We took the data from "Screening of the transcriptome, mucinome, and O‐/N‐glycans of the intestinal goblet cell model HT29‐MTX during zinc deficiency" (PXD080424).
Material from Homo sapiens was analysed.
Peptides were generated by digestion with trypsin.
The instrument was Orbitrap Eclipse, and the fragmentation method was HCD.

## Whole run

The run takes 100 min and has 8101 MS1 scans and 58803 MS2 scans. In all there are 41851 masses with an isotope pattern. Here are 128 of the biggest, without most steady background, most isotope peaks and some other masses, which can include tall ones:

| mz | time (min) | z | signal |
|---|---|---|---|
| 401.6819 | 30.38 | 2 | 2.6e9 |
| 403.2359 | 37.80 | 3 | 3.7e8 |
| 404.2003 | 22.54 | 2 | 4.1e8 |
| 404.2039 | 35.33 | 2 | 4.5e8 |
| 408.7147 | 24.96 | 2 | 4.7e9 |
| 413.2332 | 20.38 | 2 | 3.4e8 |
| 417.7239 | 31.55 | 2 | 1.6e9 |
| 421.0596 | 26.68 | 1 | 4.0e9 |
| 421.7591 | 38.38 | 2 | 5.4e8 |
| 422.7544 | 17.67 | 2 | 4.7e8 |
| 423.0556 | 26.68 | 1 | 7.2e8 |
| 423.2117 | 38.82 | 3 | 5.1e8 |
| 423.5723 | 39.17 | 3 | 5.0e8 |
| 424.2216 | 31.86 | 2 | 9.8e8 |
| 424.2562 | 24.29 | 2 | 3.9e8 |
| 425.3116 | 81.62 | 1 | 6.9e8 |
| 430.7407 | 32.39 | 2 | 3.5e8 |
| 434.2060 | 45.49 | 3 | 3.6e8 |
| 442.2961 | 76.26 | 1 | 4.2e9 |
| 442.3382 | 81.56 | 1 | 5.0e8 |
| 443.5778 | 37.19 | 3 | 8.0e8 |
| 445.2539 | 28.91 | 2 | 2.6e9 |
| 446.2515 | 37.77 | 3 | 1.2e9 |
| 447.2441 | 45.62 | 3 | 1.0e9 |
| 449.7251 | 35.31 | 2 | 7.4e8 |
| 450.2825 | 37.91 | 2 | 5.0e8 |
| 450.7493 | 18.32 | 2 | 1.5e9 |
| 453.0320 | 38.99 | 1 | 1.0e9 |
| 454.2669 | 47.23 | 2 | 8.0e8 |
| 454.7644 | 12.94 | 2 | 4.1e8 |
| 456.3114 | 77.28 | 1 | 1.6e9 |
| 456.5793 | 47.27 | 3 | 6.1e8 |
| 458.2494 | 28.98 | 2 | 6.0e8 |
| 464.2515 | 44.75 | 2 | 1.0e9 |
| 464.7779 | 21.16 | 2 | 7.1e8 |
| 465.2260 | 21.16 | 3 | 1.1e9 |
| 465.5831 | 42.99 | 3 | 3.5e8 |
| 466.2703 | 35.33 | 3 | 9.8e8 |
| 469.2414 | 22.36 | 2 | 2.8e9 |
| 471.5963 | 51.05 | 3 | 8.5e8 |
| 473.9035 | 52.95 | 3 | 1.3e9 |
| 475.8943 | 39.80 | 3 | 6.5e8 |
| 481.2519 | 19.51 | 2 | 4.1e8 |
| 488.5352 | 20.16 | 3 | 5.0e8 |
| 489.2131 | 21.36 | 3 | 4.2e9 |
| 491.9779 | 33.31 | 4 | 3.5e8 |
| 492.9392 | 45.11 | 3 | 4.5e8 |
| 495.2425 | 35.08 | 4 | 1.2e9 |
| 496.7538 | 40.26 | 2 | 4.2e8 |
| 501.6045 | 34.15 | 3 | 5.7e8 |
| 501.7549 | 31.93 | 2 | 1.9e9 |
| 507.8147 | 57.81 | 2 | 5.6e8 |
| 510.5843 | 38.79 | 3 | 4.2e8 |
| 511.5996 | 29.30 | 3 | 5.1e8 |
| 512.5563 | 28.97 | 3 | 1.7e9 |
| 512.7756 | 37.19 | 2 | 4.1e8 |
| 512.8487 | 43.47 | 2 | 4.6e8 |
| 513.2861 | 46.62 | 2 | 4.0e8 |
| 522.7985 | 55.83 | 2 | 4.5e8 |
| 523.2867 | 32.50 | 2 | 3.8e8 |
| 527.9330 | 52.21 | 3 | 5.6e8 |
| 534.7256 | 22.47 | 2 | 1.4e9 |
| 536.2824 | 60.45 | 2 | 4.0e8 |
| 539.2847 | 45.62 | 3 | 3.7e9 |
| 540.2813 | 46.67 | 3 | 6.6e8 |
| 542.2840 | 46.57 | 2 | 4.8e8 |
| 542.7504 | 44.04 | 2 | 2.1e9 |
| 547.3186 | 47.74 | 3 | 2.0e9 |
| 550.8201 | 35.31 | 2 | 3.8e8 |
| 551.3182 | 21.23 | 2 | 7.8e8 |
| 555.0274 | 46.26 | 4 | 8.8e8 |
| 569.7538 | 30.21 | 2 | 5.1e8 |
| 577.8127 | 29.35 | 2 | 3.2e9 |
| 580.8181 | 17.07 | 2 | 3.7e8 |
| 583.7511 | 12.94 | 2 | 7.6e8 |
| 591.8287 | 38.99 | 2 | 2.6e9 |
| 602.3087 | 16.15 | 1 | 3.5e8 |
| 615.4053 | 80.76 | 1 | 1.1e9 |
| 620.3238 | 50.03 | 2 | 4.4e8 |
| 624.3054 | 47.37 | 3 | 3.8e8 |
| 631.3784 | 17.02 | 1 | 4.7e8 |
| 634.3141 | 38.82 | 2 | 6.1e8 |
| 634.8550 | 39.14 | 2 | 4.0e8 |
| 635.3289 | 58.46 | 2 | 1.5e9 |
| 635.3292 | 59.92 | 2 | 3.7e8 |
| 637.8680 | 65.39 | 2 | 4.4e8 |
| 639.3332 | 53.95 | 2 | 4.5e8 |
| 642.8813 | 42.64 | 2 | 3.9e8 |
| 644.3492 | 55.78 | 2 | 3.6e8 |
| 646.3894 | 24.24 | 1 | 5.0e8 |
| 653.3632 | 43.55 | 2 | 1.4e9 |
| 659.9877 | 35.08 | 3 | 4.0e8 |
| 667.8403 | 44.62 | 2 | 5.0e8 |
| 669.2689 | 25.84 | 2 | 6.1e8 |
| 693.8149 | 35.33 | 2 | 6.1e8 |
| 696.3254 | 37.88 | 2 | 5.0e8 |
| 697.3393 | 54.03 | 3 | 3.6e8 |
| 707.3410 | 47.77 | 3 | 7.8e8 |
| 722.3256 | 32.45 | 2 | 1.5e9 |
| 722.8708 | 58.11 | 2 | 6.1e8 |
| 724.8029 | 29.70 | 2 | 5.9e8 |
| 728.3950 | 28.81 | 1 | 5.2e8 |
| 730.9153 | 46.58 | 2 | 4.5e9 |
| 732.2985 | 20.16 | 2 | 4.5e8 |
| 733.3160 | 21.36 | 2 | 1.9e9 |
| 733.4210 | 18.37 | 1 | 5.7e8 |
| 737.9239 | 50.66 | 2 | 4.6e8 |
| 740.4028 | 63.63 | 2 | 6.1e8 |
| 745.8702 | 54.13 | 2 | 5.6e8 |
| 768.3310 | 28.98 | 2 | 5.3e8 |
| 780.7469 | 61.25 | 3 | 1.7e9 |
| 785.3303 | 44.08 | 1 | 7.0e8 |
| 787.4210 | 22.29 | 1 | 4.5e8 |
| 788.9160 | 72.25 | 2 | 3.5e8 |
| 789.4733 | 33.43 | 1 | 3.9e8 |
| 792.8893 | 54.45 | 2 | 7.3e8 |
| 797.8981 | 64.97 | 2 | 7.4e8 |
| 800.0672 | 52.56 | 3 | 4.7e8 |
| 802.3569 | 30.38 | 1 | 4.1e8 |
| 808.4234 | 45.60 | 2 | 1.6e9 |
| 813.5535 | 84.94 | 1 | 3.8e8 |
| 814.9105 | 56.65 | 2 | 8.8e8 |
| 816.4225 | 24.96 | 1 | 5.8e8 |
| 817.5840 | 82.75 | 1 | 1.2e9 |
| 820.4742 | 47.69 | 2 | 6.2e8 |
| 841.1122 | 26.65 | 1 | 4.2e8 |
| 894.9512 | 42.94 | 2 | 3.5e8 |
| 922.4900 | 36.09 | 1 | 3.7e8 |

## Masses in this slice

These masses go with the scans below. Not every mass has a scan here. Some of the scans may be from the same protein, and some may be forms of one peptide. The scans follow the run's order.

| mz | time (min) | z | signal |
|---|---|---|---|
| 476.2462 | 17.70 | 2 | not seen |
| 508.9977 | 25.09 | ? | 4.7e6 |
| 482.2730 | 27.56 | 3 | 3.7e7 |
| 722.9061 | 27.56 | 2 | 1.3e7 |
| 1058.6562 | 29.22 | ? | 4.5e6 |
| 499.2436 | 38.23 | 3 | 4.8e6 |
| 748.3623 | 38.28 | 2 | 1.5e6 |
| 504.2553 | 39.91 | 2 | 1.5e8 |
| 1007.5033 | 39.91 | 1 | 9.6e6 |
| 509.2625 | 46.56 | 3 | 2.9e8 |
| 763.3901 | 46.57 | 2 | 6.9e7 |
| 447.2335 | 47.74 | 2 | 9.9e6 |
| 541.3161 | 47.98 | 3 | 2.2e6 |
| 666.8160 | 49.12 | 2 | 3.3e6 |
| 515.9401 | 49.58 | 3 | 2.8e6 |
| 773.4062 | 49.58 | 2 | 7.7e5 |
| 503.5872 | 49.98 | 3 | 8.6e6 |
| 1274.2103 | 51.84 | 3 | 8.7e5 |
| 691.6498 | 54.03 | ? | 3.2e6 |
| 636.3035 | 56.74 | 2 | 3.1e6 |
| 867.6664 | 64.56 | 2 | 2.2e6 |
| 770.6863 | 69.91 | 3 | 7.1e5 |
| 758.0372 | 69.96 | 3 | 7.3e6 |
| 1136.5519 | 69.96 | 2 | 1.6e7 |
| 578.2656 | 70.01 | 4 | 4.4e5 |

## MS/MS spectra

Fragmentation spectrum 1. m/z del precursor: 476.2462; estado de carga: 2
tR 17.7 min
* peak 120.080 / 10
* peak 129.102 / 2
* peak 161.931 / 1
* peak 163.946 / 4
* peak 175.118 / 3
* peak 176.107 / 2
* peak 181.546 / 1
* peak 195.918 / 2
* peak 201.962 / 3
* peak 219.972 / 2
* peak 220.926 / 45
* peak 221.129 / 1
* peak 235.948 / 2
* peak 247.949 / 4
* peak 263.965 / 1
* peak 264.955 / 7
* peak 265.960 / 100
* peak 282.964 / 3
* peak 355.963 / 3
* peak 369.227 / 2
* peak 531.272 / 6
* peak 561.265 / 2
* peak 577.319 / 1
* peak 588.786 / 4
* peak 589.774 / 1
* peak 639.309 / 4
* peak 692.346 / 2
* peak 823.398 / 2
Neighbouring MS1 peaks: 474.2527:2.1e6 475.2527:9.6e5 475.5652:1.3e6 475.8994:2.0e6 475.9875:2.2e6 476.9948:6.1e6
Identified fragments: 175.118: y1; 369.227: y3; 577.319: y5; 692.346: y6
Proposed sequence: KMDAHPPR
Reliability: 90%
Source protein: Gelsolin (GSN, P06396)

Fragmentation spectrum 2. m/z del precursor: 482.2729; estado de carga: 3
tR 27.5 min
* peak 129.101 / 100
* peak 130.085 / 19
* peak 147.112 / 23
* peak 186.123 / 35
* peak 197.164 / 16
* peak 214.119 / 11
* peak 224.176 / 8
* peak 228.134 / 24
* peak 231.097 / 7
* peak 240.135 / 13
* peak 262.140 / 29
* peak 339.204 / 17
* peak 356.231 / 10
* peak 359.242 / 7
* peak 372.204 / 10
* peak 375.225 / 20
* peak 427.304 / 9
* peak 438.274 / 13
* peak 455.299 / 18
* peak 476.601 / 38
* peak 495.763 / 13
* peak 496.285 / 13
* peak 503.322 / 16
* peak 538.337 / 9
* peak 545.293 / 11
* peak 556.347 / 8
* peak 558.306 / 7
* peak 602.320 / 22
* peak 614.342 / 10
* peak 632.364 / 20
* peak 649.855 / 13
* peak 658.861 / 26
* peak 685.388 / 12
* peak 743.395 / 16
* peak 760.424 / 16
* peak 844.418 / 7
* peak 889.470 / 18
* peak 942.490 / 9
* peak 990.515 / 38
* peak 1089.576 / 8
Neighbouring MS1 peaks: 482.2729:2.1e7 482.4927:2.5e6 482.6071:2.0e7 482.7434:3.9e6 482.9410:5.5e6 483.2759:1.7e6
Identified fragments: 147.112: y1; 262.140: y2; 375.225: y3; 503.322: y4; 632.364: y5; 760.424: y6; 889.470: y7; 990.515: y8; 495.763: y8++; 1089.576: y9; 545.293: y9++; 602.320: y10++; 658.861: y11++; 356.231: b3; 455.299: b4; 556.347: b5; 685.388: b6; 942.490: b8; 649.855: b11++; 129.101: y1-H2O; 130.085: y1-NH3; 614.342: y5-H2O; 743.395: y6-NH3; 372.204: y6-NH3++; 224.176: b2-H2O; 339.204: b3-NH3; 438.274: b4-NH3; 538.337: b5-H2O; 427.304: a4; 476.601: parent-NH3+++; 186.123: int NV-CO; 214.119: int NV; 228.134: int LN; 231.097: int TE
Proposed sequence: KLNVTEQEKIDK
Reliability: 99%
Source protein: Alpha-enolase (ENO1, P06733)

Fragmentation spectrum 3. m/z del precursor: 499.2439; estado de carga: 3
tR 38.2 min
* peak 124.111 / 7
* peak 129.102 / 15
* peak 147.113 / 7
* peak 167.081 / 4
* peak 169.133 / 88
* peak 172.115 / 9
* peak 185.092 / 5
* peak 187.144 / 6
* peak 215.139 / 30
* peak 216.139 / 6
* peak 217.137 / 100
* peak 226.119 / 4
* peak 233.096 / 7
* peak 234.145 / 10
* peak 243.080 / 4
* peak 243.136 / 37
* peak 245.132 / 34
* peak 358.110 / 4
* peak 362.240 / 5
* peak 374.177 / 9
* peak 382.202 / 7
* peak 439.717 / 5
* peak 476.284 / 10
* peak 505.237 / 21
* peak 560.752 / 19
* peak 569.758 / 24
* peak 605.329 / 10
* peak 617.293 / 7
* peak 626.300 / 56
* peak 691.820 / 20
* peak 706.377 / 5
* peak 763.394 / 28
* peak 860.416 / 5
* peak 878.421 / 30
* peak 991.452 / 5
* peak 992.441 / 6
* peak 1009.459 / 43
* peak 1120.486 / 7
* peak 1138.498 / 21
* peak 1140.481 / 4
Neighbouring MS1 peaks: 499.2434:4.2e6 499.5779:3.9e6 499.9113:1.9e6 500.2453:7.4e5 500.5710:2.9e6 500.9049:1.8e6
Identified fragments: 147.113: y1; 234.145: y2; 362.240: y3; 476.284: y4; 605.329: y5; 706.377: y6; 763.394: y7; 382.202: y7++; 878.421: y8; 439.717: y8++; 1009.459: y9; 505.237: y9++; 1138.498: y10; 569.758: y10++; 626.300: y11++; 691.820: y12++; 245.132: b2; 129.102: y1-H2O; 216.139: y2-H2O; 860.416: y8-H2O; 991.452: y9-H2O; 992.441: y9-NH3; 1120.486: y10-H2O; 560.752: y10-H2O++; 617.293: y11-H2O++; 217.137: a2; 215.139: int IE-CO; 243.136: int IE; 374.177: int MIE
Proposed sequence: LMIEMDGTENKSK
Reliability: 99%
Source protein: Alpha-enolase (ENO1, P06733)

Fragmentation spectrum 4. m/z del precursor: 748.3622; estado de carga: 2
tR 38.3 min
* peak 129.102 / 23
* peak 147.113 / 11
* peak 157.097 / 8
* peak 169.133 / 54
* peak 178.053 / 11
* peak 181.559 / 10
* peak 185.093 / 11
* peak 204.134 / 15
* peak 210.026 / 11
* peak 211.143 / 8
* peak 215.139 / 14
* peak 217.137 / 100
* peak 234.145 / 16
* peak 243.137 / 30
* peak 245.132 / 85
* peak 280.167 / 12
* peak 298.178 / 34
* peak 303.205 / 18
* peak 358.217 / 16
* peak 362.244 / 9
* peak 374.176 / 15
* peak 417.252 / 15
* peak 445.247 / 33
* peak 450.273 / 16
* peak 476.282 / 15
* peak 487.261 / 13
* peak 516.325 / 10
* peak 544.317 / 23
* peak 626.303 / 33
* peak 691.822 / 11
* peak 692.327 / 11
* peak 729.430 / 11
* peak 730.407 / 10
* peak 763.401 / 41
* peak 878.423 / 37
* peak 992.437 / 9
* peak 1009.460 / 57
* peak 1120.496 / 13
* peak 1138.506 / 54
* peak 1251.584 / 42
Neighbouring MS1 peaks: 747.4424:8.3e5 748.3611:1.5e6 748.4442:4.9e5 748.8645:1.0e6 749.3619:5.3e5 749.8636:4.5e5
Same neutral mass as scan 3, at another charge and at about the same time. The peaks in common include that scan's y3, y4, y7, y8, y9, y10, y11++ and y12++.
Identified fragments: 147.113: y1; 234.145: y2; 362.244: y3; 476.282: y4; 763.401: y7; 878.423: y8; 1009.460: y9; 1138.506: y10; 1251.584: y11; 626.303: y11++; 691.822: y12++; 245.132: b2; 358.217: b3; 487.261: b4; 129.102: y1-H2O; 992.437: y9-NH3; 1120.496: y10-H2O; 217.137: a2; 374.176: int MIE; 692.327: y12++ 13C
Proposed sequence: LMIEMDGTENKSK
Reliability: 99%
Source protein: Alpha-enolase (ENO1, P06733)

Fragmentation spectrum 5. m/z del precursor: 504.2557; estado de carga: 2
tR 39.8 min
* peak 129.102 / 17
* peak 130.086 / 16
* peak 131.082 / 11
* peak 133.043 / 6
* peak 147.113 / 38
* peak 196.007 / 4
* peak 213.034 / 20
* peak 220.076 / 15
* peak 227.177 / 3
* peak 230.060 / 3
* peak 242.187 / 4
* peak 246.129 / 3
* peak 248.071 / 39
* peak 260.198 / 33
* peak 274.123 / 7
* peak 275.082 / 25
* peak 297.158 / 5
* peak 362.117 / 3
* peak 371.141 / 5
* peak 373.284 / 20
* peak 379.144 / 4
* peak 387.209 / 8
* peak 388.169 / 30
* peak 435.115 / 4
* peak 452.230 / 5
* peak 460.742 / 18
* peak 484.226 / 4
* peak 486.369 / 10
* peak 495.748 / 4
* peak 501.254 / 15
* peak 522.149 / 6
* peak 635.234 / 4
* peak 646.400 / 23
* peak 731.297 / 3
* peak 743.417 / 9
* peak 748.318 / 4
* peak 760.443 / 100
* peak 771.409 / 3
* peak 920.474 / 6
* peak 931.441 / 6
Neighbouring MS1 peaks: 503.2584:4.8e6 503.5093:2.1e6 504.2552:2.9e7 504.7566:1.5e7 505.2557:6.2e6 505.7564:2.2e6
Identified fragments: 147.113: y1; 260.198: y2; 373.284: y3; 486.369: y4; 646.400: y5; 760.443: y6; 920.474: y7; 460.742: y7++; 248.071: b2; 362.117: b3; 522.149: b4; 635.234: b5; 748.318: b6; 129.102: y1-H2O; 130.086: y1-NH3; 242.187: y2-H2O; 743.417: y6-NH3; 452.230: y7-NH3++; 230.060: b2-H2O; 731.297: b6-NH3; 220.076: a2; 495.748: parent-NH3++; 227.177: int LL; 246.129: int C(cam)L-CO; 274.123: int C(cam)L; 275.082: int C(cam)N; 387.209: int C(cam)LL; 388.169: int NC(cam)L; 435.115: int C(cam)NC(cam); 501.254: int NC(cam)LL; 133.043: imm(C(cam))
Proposed sequence: SC(cam)NC(cam)LLLK
Reliability: 99%
Source protein: Alpha-enolase (ENO1, P06733)

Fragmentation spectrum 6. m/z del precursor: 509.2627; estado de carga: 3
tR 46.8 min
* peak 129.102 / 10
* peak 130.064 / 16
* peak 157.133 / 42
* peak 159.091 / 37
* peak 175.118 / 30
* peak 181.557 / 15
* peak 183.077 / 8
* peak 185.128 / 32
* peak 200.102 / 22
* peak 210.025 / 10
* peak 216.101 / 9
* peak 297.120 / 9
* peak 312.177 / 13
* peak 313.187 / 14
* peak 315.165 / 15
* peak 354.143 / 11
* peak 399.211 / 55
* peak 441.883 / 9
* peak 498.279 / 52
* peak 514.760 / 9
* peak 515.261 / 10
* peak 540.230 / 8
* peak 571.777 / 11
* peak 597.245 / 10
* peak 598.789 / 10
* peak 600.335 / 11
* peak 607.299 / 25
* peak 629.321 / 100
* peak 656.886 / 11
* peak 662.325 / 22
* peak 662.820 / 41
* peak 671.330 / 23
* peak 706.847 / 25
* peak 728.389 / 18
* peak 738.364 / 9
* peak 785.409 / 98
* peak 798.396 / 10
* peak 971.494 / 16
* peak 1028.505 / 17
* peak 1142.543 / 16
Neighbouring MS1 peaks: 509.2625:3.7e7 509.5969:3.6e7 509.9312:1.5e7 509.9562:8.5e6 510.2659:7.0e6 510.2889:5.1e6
Identified fragments: 175.118: y1; 312.177: y2; 399.211: y3; 498.279: y4; 629.321: y5; 315.165: y5++; 728.389: y6; 785.409: y7; 971.494: y8; 514.760: y9++; 1142.543: y10; 571.777: y10++; 607.299: y11++; 671.330: y12++; 706.847: y13++; 185.128: b2; 313.187: b3; 798.396: b8; 1028.505: b10; 598.789: y11-NH3++; 662.325: y12-H2O++; 662.820: y12-NH3++; 157.133: a2; 200.102: int AQ; 159.091: imm(W); 515.261: y9++ 13C
Proposed sequence: LAQANGWGVMVSHR
Reliability: 99%
Source protein: Alpha-enolase (ENO1, P06733)

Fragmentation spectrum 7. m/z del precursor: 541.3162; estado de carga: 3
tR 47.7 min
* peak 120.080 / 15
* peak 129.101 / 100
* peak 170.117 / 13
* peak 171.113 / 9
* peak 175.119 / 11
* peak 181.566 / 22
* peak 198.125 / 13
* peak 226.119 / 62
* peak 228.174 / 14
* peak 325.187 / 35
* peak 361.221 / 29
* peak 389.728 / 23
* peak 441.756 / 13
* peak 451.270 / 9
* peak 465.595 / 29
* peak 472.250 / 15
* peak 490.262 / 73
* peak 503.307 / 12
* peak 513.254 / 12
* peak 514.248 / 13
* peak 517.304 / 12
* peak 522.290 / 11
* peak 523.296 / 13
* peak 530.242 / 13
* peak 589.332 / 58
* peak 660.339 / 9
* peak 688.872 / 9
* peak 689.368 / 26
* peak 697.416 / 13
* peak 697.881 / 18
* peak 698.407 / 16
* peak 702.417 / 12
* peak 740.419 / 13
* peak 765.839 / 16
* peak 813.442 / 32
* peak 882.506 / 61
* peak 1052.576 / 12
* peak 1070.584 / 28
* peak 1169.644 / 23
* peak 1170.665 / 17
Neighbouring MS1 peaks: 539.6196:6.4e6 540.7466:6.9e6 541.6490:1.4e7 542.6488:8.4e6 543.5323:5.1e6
Identified fragments: nothing assigned
Proposed sequence: not identified

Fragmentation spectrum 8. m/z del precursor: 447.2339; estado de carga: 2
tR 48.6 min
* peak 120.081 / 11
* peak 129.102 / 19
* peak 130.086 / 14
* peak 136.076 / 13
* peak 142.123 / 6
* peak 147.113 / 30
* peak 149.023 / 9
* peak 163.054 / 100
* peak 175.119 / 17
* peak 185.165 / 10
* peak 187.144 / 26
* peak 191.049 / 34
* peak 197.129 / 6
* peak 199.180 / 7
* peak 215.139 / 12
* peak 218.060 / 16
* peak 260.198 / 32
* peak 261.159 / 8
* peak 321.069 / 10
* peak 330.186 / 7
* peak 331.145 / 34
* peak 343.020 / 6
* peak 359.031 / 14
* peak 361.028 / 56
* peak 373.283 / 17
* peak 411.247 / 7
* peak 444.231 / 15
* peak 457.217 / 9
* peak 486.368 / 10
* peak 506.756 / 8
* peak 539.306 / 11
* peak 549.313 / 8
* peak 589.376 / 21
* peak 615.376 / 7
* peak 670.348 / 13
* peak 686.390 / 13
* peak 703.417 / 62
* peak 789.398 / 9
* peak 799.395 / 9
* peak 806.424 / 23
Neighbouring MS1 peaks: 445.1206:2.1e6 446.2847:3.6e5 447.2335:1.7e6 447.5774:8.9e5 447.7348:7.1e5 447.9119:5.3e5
Relative to scan 5, the neutral mass is about 114.04 Da lighter. The peaks in common include scan 5's y1, y2, y3 and y4. Moved by the same mass: scan 5's y7 to 806.424.
Identified fragments: 147.113: y1; 260.198: y2; 373.283: y3; 486.368: y4; 589.376: y5; 703.417: y6; 806.424: y7; 191.049: b2; 129.102: y1-H2O; 130.086: y1-NH3; 686.390: y6-NH3; 789.398: y7-NH3; 163.054: a2; 218.060: int CN; 321.069: int CNC; 330.186: int CLL; 331.145: int NCL; 444.231: int NCLL
Proposed sequence: SCNCLLLK
Reliability: 99%
Source protein: Alpha-enolase (ENO1, P06733)

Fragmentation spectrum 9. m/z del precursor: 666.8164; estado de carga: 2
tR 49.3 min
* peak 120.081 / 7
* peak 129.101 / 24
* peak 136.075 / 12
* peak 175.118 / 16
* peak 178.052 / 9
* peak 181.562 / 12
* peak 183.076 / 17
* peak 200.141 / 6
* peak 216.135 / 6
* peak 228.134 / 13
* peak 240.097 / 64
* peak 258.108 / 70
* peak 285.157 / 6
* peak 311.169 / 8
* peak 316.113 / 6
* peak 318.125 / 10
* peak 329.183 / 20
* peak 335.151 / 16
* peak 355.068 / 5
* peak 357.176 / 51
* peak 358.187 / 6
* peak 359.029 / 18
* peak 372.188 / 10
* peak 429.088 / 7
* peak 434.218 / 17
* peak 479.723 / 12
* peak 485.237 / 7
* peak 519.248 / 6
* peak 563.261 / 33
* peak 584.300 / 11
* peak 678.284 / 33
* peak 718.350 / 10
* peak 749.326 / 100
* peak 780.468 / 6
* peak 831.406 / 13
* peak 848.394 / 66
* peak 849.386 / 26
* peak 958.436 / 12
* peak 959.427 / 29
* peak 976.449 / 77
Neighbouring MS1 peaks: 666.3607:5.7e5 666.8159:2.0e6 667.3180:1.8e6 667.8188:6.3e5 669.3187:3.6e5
Identified fragments: 175.118: y1; 335.151: y2; 434.218: y3; 563.261: y4; 678.284: y5; 749.326: y6; 848.394: y7; 976.449: y8; 258.108: b3; 357.176: b4; 485.237: b5; 584.300: b6; 318.125: y2-NH3; 958.436: y8-H2O; 959.427: y8-NH3; 479.723: y8-H2O++; 183.076: b2-H2O; 240.097: b3-H2O; 329.183: a4; 200.141: int VQ-CO; 228.134: int VQ; 285.157: int GVQ; 316.113: int ADE; 372.188: int SGVQ
Proposed sequence: (ac)-ASGVQVADEVC(cam)R
Reliability: 99%
Source protein: Destrin (DSTN, P60981)

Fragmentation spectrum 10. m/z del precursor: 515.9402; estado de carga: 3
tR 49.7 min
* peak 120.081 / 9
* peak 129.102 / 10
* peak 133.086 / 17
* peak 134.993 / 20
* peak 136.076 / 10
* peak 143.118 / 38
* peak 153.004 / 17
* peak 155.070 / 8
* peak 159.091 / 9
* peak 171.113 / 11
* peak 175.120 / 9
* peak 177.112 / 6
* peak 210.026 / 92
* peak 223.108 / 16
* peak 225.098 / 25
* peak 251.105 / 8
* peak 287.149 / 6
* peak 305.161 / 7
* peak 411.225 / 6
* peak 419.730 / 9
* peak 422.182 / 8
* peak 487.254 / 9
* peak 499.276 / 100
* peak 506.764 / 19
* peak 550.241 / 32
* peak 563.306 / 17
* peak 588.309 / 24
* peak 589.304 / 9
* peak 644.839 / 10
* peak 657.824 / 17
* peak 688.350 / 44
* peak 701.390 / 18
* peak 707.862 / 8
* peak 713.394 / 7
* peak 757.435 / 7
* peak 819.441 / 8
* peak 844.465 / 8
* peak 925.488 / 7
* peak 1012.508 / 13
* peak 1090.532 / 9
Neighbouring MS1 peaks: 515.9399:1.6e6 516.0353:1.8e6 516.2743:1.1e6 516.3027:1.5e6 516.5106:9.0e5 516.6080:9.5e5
Identified fragments: 175.120: y1; 588.309: y5; 701.390: y6; 419.730: y7++; 925.488: y8; 1012.508: y9; 506.764: y9++; 563.306: y10++; 644.839: y11++; 688.350: y12++; 171.113: b2; 411.225: y7-NH3++; 143.118: a2; 136.076: imm(Y)
Proposed sequence: GLSYLSSHIANVER
Reliability: 99%
Source protein: Gelsolin (GSN, P06396)

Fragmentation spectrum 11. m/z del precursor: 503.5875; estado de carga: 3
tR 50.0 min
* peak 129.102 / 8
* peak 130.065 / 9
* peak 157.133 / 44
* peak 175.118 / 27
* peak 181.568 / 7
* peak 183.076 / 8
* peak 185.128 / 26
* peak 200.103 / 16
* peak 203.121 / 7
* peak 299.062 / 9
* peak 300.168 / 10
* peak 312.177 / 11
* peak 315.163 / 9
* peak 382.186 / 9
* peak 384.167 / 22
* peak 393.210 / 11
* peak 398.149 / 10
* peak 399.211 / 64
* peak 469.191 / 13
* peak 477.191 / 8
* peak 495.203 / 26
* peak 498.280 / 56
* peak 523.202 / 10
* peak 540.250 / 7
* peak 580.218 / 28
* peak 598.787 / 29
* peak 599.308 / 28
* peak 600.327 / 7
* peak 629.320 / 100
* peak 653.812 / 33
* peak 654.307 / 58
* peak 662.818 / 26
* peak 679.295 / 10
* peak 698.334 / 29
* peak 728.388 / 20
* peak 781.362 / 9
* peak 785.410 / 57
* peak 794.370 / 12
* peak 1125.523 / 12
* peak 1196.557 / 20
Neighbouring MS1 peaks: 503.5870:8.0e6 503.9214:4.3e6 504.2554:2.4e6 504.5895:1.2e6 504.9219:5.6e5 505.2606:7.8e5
Relative to scan 6, the neutral mass is about 17.03 Da lighter. Shared peaks include scan 6's y1, y2, y3, y4, y5, y5++, y6 and y7. Shifted by that mass, divided by the ion's charge: that scan's b8 to 781.362, y10 to 1125.523, y11++ to 598.787, y12++ to 662.818, y13++ to 698.334.
Identified fragments: 175.118: y1; 312.177: y2; 399.211: y3; 498.280: y4; 629.320: y5; 315.163: y5++; 728.388: y6; 785.410: y7; 393.210: y7++; 1125.523: y10; 1196.557: y11; 598.787: y11++; 662.818: y12++; 698.334: y13++; 185.128: b2; 781.362: b8; 382.186: y3-NH3; 653.812: y12-H2O++; 654.307: y12-NH3++; 157.133: a2; 200.103: int AQ; 398.149: int N(-nh3)GWG
Proposed sequence: LAQAN(-nh3)GWGVMVSHR
Reliability: 70%
Source protein: Alpha-enolase (ENO1, P06733), if the peptide is right

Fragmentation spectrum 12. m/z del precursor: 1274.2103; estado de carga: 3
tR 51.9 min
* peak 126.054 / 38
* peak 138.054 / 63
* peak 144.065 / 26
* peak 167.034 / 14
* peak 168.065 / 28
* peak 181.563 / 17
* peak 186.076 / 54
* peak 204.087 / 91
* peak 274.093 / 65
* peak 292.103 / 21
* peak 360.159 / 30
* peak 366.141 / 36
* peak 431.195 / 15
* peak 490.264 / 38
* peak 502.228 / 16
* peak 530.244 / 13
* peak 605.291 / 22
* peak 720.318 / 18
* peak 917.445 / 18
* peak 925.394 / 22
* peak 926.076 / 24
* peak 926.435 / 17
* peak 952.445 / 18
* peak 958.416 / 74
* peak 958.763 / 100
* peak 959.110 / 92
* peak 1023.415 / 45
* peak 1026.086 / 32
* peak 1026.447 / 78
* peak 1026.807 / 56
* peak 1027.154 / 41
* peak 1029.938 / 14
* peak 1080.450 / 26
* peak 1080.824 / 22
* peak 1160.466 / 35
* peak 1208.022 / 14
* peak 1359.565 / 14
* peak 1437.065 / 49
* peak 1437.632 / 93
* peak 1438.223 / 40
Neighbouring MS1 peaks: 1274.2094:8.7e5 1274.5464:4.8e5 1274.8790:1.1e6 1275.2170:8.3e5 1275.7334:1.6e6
Identified fragments: nothing assigned
Proposed sequence: no confident match

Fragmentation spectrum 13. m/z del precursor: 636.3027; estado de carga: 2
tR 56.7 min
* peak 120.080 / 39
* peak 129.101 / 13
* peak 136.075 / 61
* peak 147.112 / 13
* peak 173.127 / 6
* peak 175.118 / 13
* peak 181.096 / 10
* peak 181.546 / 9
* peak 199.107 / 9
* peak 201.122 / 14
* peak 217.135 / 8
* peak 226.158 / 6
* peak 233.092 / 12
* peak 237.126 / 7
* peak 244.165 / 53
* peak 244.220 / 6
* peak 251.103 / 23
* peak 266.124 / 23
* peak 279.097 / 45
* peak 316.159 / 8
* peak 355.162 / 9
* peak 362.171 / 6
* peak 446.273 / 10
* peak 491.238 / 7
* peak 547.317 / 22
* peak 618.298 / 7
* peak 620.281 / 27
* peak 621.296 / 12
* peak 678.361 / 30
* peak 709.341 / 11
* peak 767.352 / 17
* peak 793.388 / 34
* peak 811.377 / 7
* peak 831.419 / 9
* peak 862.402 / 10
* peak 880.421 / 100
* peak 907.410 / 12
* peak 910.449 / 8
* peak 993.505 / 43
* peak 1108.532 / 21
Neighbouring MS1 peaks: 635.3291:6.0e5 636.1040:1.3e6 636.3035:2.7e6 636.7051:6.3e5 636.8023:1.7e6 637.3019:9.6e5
Identified fragments: 175.118: y1; 446.273: y4; 547.317: y5; 678.361: y6; 793.388: y7; 880.421: y8; 993.505: y9; 1108.532: y10; 279.097: b2; 862.402: y8-H2O; 251.103: a2; 173.127: int IS-CO; 201.122: int IS; 136.075: imm(Y)
Proposed sequence: YDISDMTSIAR
Reliability: 99%
Source protein: Beta-1,3-galactosyl-O-glycosyl-glycoprotein beta-1,6-N-acetylglucosaminyltransferase 3 (GCNT3, O95395)

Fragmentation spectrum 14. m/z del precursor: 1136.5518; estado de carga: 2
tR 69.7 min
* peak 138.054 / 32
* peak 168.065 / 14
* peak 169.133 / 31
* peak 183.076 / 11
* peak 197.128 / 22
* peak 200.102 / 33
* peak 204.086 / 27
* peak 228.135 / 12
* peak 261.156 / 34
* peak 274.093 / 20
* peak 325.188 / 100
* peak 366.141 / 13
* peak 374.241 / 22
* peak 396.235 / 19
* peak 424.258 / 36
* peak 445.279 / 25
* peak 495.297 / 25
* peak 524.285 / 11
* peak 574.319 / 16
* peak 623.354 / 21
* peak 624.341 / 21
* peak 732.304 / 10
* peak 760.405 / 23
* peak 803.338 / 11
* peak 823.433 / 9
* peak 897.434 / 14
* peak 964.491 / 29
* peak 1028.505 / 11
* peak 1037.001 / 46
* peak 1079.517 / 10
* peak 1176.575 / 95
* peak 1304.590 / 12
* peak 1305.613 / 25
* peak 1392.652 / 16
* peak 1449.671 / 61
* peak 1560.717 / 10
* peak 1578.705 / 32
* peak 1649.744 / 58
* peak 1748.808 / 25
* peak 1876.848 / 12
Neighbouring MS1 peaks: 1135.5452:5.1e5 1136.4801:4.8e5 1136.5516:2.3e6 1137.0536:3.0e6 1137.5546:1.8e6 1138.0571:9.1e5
Identified fragments: 261.156: y3; 374.241: y4; 445.279: y5; 574.319: y6; 760.405: y7; 964.491: y9; 1079.517: y10; 1176.575: y11; 1305.613: y12; 1392.652: y13; 1449.671: y14; 1578.705: y15; 1649.744: y16; 1748.808: y17; 1876.848: y18; 1037.001: y20++; 200.102: b2; 524.285: b5; 623.354: b6; 823.433: b8; 1560.717: y15-H2O; 1028.505: y20-NH3++; 183.076: b2-NH3; 169.133: int PV-CO; 197.128: int PV; 228.135: int VQ; 325.188: int QPV; 424.258: int PVQV; 495.297: int PVQVA; 624.341: int PVQVAE; 732.304: int PDGFWE
Proposed sequence: AQPVQVAEGSEPDGFWEALGGK
Reliability: 99%
Source protein: Gelsolin (GSN, P06396)

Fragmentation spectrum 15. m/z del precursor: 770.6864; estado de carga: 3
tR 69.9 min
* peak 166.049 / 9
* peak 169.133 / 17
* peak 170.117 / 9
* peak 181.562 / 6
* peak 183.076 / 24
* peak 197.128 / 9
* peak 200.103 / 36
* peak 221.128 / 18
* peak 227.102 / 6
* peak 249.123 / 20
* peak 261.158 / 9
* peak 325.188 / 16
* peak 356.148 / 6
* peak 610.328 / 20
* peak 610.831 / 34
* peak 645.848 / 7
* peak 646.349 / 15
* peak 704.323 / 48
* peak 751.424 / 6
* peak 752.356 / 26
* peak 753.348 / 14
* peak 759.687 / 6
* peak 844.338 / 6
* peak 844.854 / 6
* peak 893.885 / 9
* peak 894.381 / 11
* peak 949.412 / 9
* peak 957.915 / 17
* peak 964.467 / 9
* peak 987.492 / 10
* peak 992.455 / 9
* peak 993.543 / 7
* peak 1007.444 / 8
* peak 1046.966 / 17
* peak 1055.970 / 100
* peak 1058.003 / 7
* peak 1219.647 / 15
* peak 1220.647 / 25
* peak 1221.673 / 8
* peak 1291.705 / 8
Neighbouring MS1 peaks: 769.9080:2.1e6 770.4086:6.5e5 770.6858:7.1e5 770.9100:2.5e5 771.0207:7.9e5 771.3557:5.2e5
Identified fragments: 261.158: y3; 844.338: y16++; 893.885: y17++; 957.915: y18++; 1007.444: y19++; 1055.970: y20++; 200.103: b2; 949.412: y18-NH3++; 1046.966: y20-H2O++; 183.076: b2-NH3; 325.188: int QPV; 894.381: y17++ 13C
Proposed sequence: AQPVQVAEGSEPDGFWEALGGK with a calcium ion in place of two protons (+37.947 Da) (unlocalised)
Reliability: 40%
Source protein: Gelsolin (GSN, P06396), if the peptide is right

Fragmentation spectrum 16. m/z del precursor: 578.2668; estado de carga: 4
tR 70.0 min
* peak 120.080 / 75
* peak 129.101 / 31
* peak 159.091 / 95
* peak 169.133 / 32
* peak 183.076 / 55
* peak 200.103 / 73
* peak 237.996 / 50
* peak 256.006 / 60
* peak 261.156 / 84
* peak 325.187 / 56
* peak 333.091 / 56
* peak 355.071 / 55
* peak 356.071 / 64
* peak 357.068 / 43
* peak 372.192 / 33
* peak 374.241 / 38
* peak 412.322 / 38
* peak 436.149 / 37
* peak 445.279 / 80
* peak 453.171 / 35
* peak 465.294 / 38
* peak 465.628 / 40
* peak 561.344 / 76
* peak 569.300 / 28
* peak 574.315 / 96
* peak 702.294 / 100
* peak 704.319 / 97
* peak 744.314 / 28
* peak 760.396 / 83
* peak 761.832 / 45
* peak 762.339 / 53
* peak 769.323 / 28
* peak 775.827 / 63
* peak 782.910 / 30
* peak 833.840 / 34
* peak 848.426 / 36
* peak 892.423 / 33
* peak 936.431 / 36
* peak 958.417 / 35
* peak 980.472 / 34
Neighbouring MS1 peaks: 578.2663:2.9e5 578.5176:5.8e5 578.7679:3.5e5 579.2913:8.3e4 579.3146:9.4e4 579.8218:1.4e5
Identified fragments: 261.156: y3; 374.241: y4; 445.279: y5; 574.315: y6; 760.396: y7; 744.314: y14++; 200.103: b2; 129.101: y1-H2O; 372.192: y7-NH3++; 183.076: b2-NH3; 325.187: int QPV; 120.080: imm(F); 159.091: imm(W)
Proposed sequence: AQPVQVAEGSEPDGFWEALGGK with a calcium ion in place of two protons (+37.947 Da); the site is not settled
Reliability: 40%
Source protein: Gelsolin (GSN, P06396), if the peptide is right

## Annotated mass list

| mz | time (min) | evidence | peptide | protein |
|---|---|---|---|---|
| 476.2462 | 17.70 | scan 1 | KMDAHPPR | GSN |
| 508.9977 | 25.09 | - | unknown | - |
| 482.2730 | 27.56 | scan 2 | KLNVTEQEKIDK | ENO1 |
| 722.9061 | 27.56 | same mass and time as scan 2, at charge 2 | KLNVTEQEKIDK | ENO1 |
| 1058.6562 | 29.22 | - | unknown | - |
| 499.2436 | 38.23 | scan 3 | LMIEMDGTENKSK | ENO1 |
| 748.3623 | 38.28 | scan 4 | LMIEMDGTENKSK | ENO1 |
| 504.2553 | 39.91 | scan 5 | SC(cam)NC(cam)LLLK | ENO1 |
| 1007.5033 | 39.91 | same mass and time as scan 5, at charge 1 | SC(cam)NC(cam)LLLK | ENO1 |
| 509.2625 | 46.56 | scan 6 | LAQANGWGVMVSHR | ENO1 |
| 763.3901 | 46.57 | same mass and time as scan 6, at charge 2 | LAQANGWGVMVSHR | ENO1 |
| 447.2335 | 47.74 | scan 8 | SCNCLLLK | ENO1 |
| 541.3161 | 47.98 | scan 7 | unknown | - |
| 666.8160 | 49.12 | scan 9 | (ac)-ASGVQVADEVC(cam)R | DSTN |
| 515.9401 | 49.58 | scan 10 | GLSYLSSHIANVER | GSN |
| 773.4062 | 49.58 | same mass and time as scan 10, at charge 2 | GLSYLSSHIANVER | GSN |
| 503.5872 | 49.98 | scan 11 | LAQAN(-nh3)GWGVMVSHR (uncertain) | ENO1, if the peptide is right |
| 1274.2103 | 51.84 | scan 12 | unknown | - |
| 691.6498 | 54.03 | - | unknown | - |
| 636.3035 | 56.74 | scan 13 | YDISDMTSIAR | GCNT3 |
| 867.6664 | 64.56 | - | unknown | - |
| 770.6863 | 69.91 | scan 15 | AQPVQVAEGSEPDGFWEALGGK + a calcium ion in place of two protons (+37.947 Da) (site open) (only a guess) | GSN, if the peptide is right |
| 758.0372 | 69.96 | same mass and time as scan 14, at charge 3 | AQPVQVAEGSEPDGFWEALGGK | GSN |
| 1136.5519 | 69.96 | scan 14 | AQPVQVAEGSEPDGFWEALGGK | GSN |
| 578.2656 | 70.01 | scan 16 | AQPVQVAEGSEPDGFWEALGGK with a calcium ion in place of two protons (+37.947 Da); the site is not settled (only a guess) | GSN, if the peptide is right |

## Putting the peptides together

- Scans 1, 10 and 14: 3 peptides of Gelsolin (GSN, P06396). These scans cover residues 406-419, 627-648 and 661-668 of its 782 residues. Scans 15 and 16 may belong here too.
- Scans 2, 3, 4, 5, 6 and 8: 4 peptides of Alpha-enolase (ENO1, P06733). These scans cover residues 81-105, 336-343 and 359-372 of its 434 residues. Scan 11 may belong here too.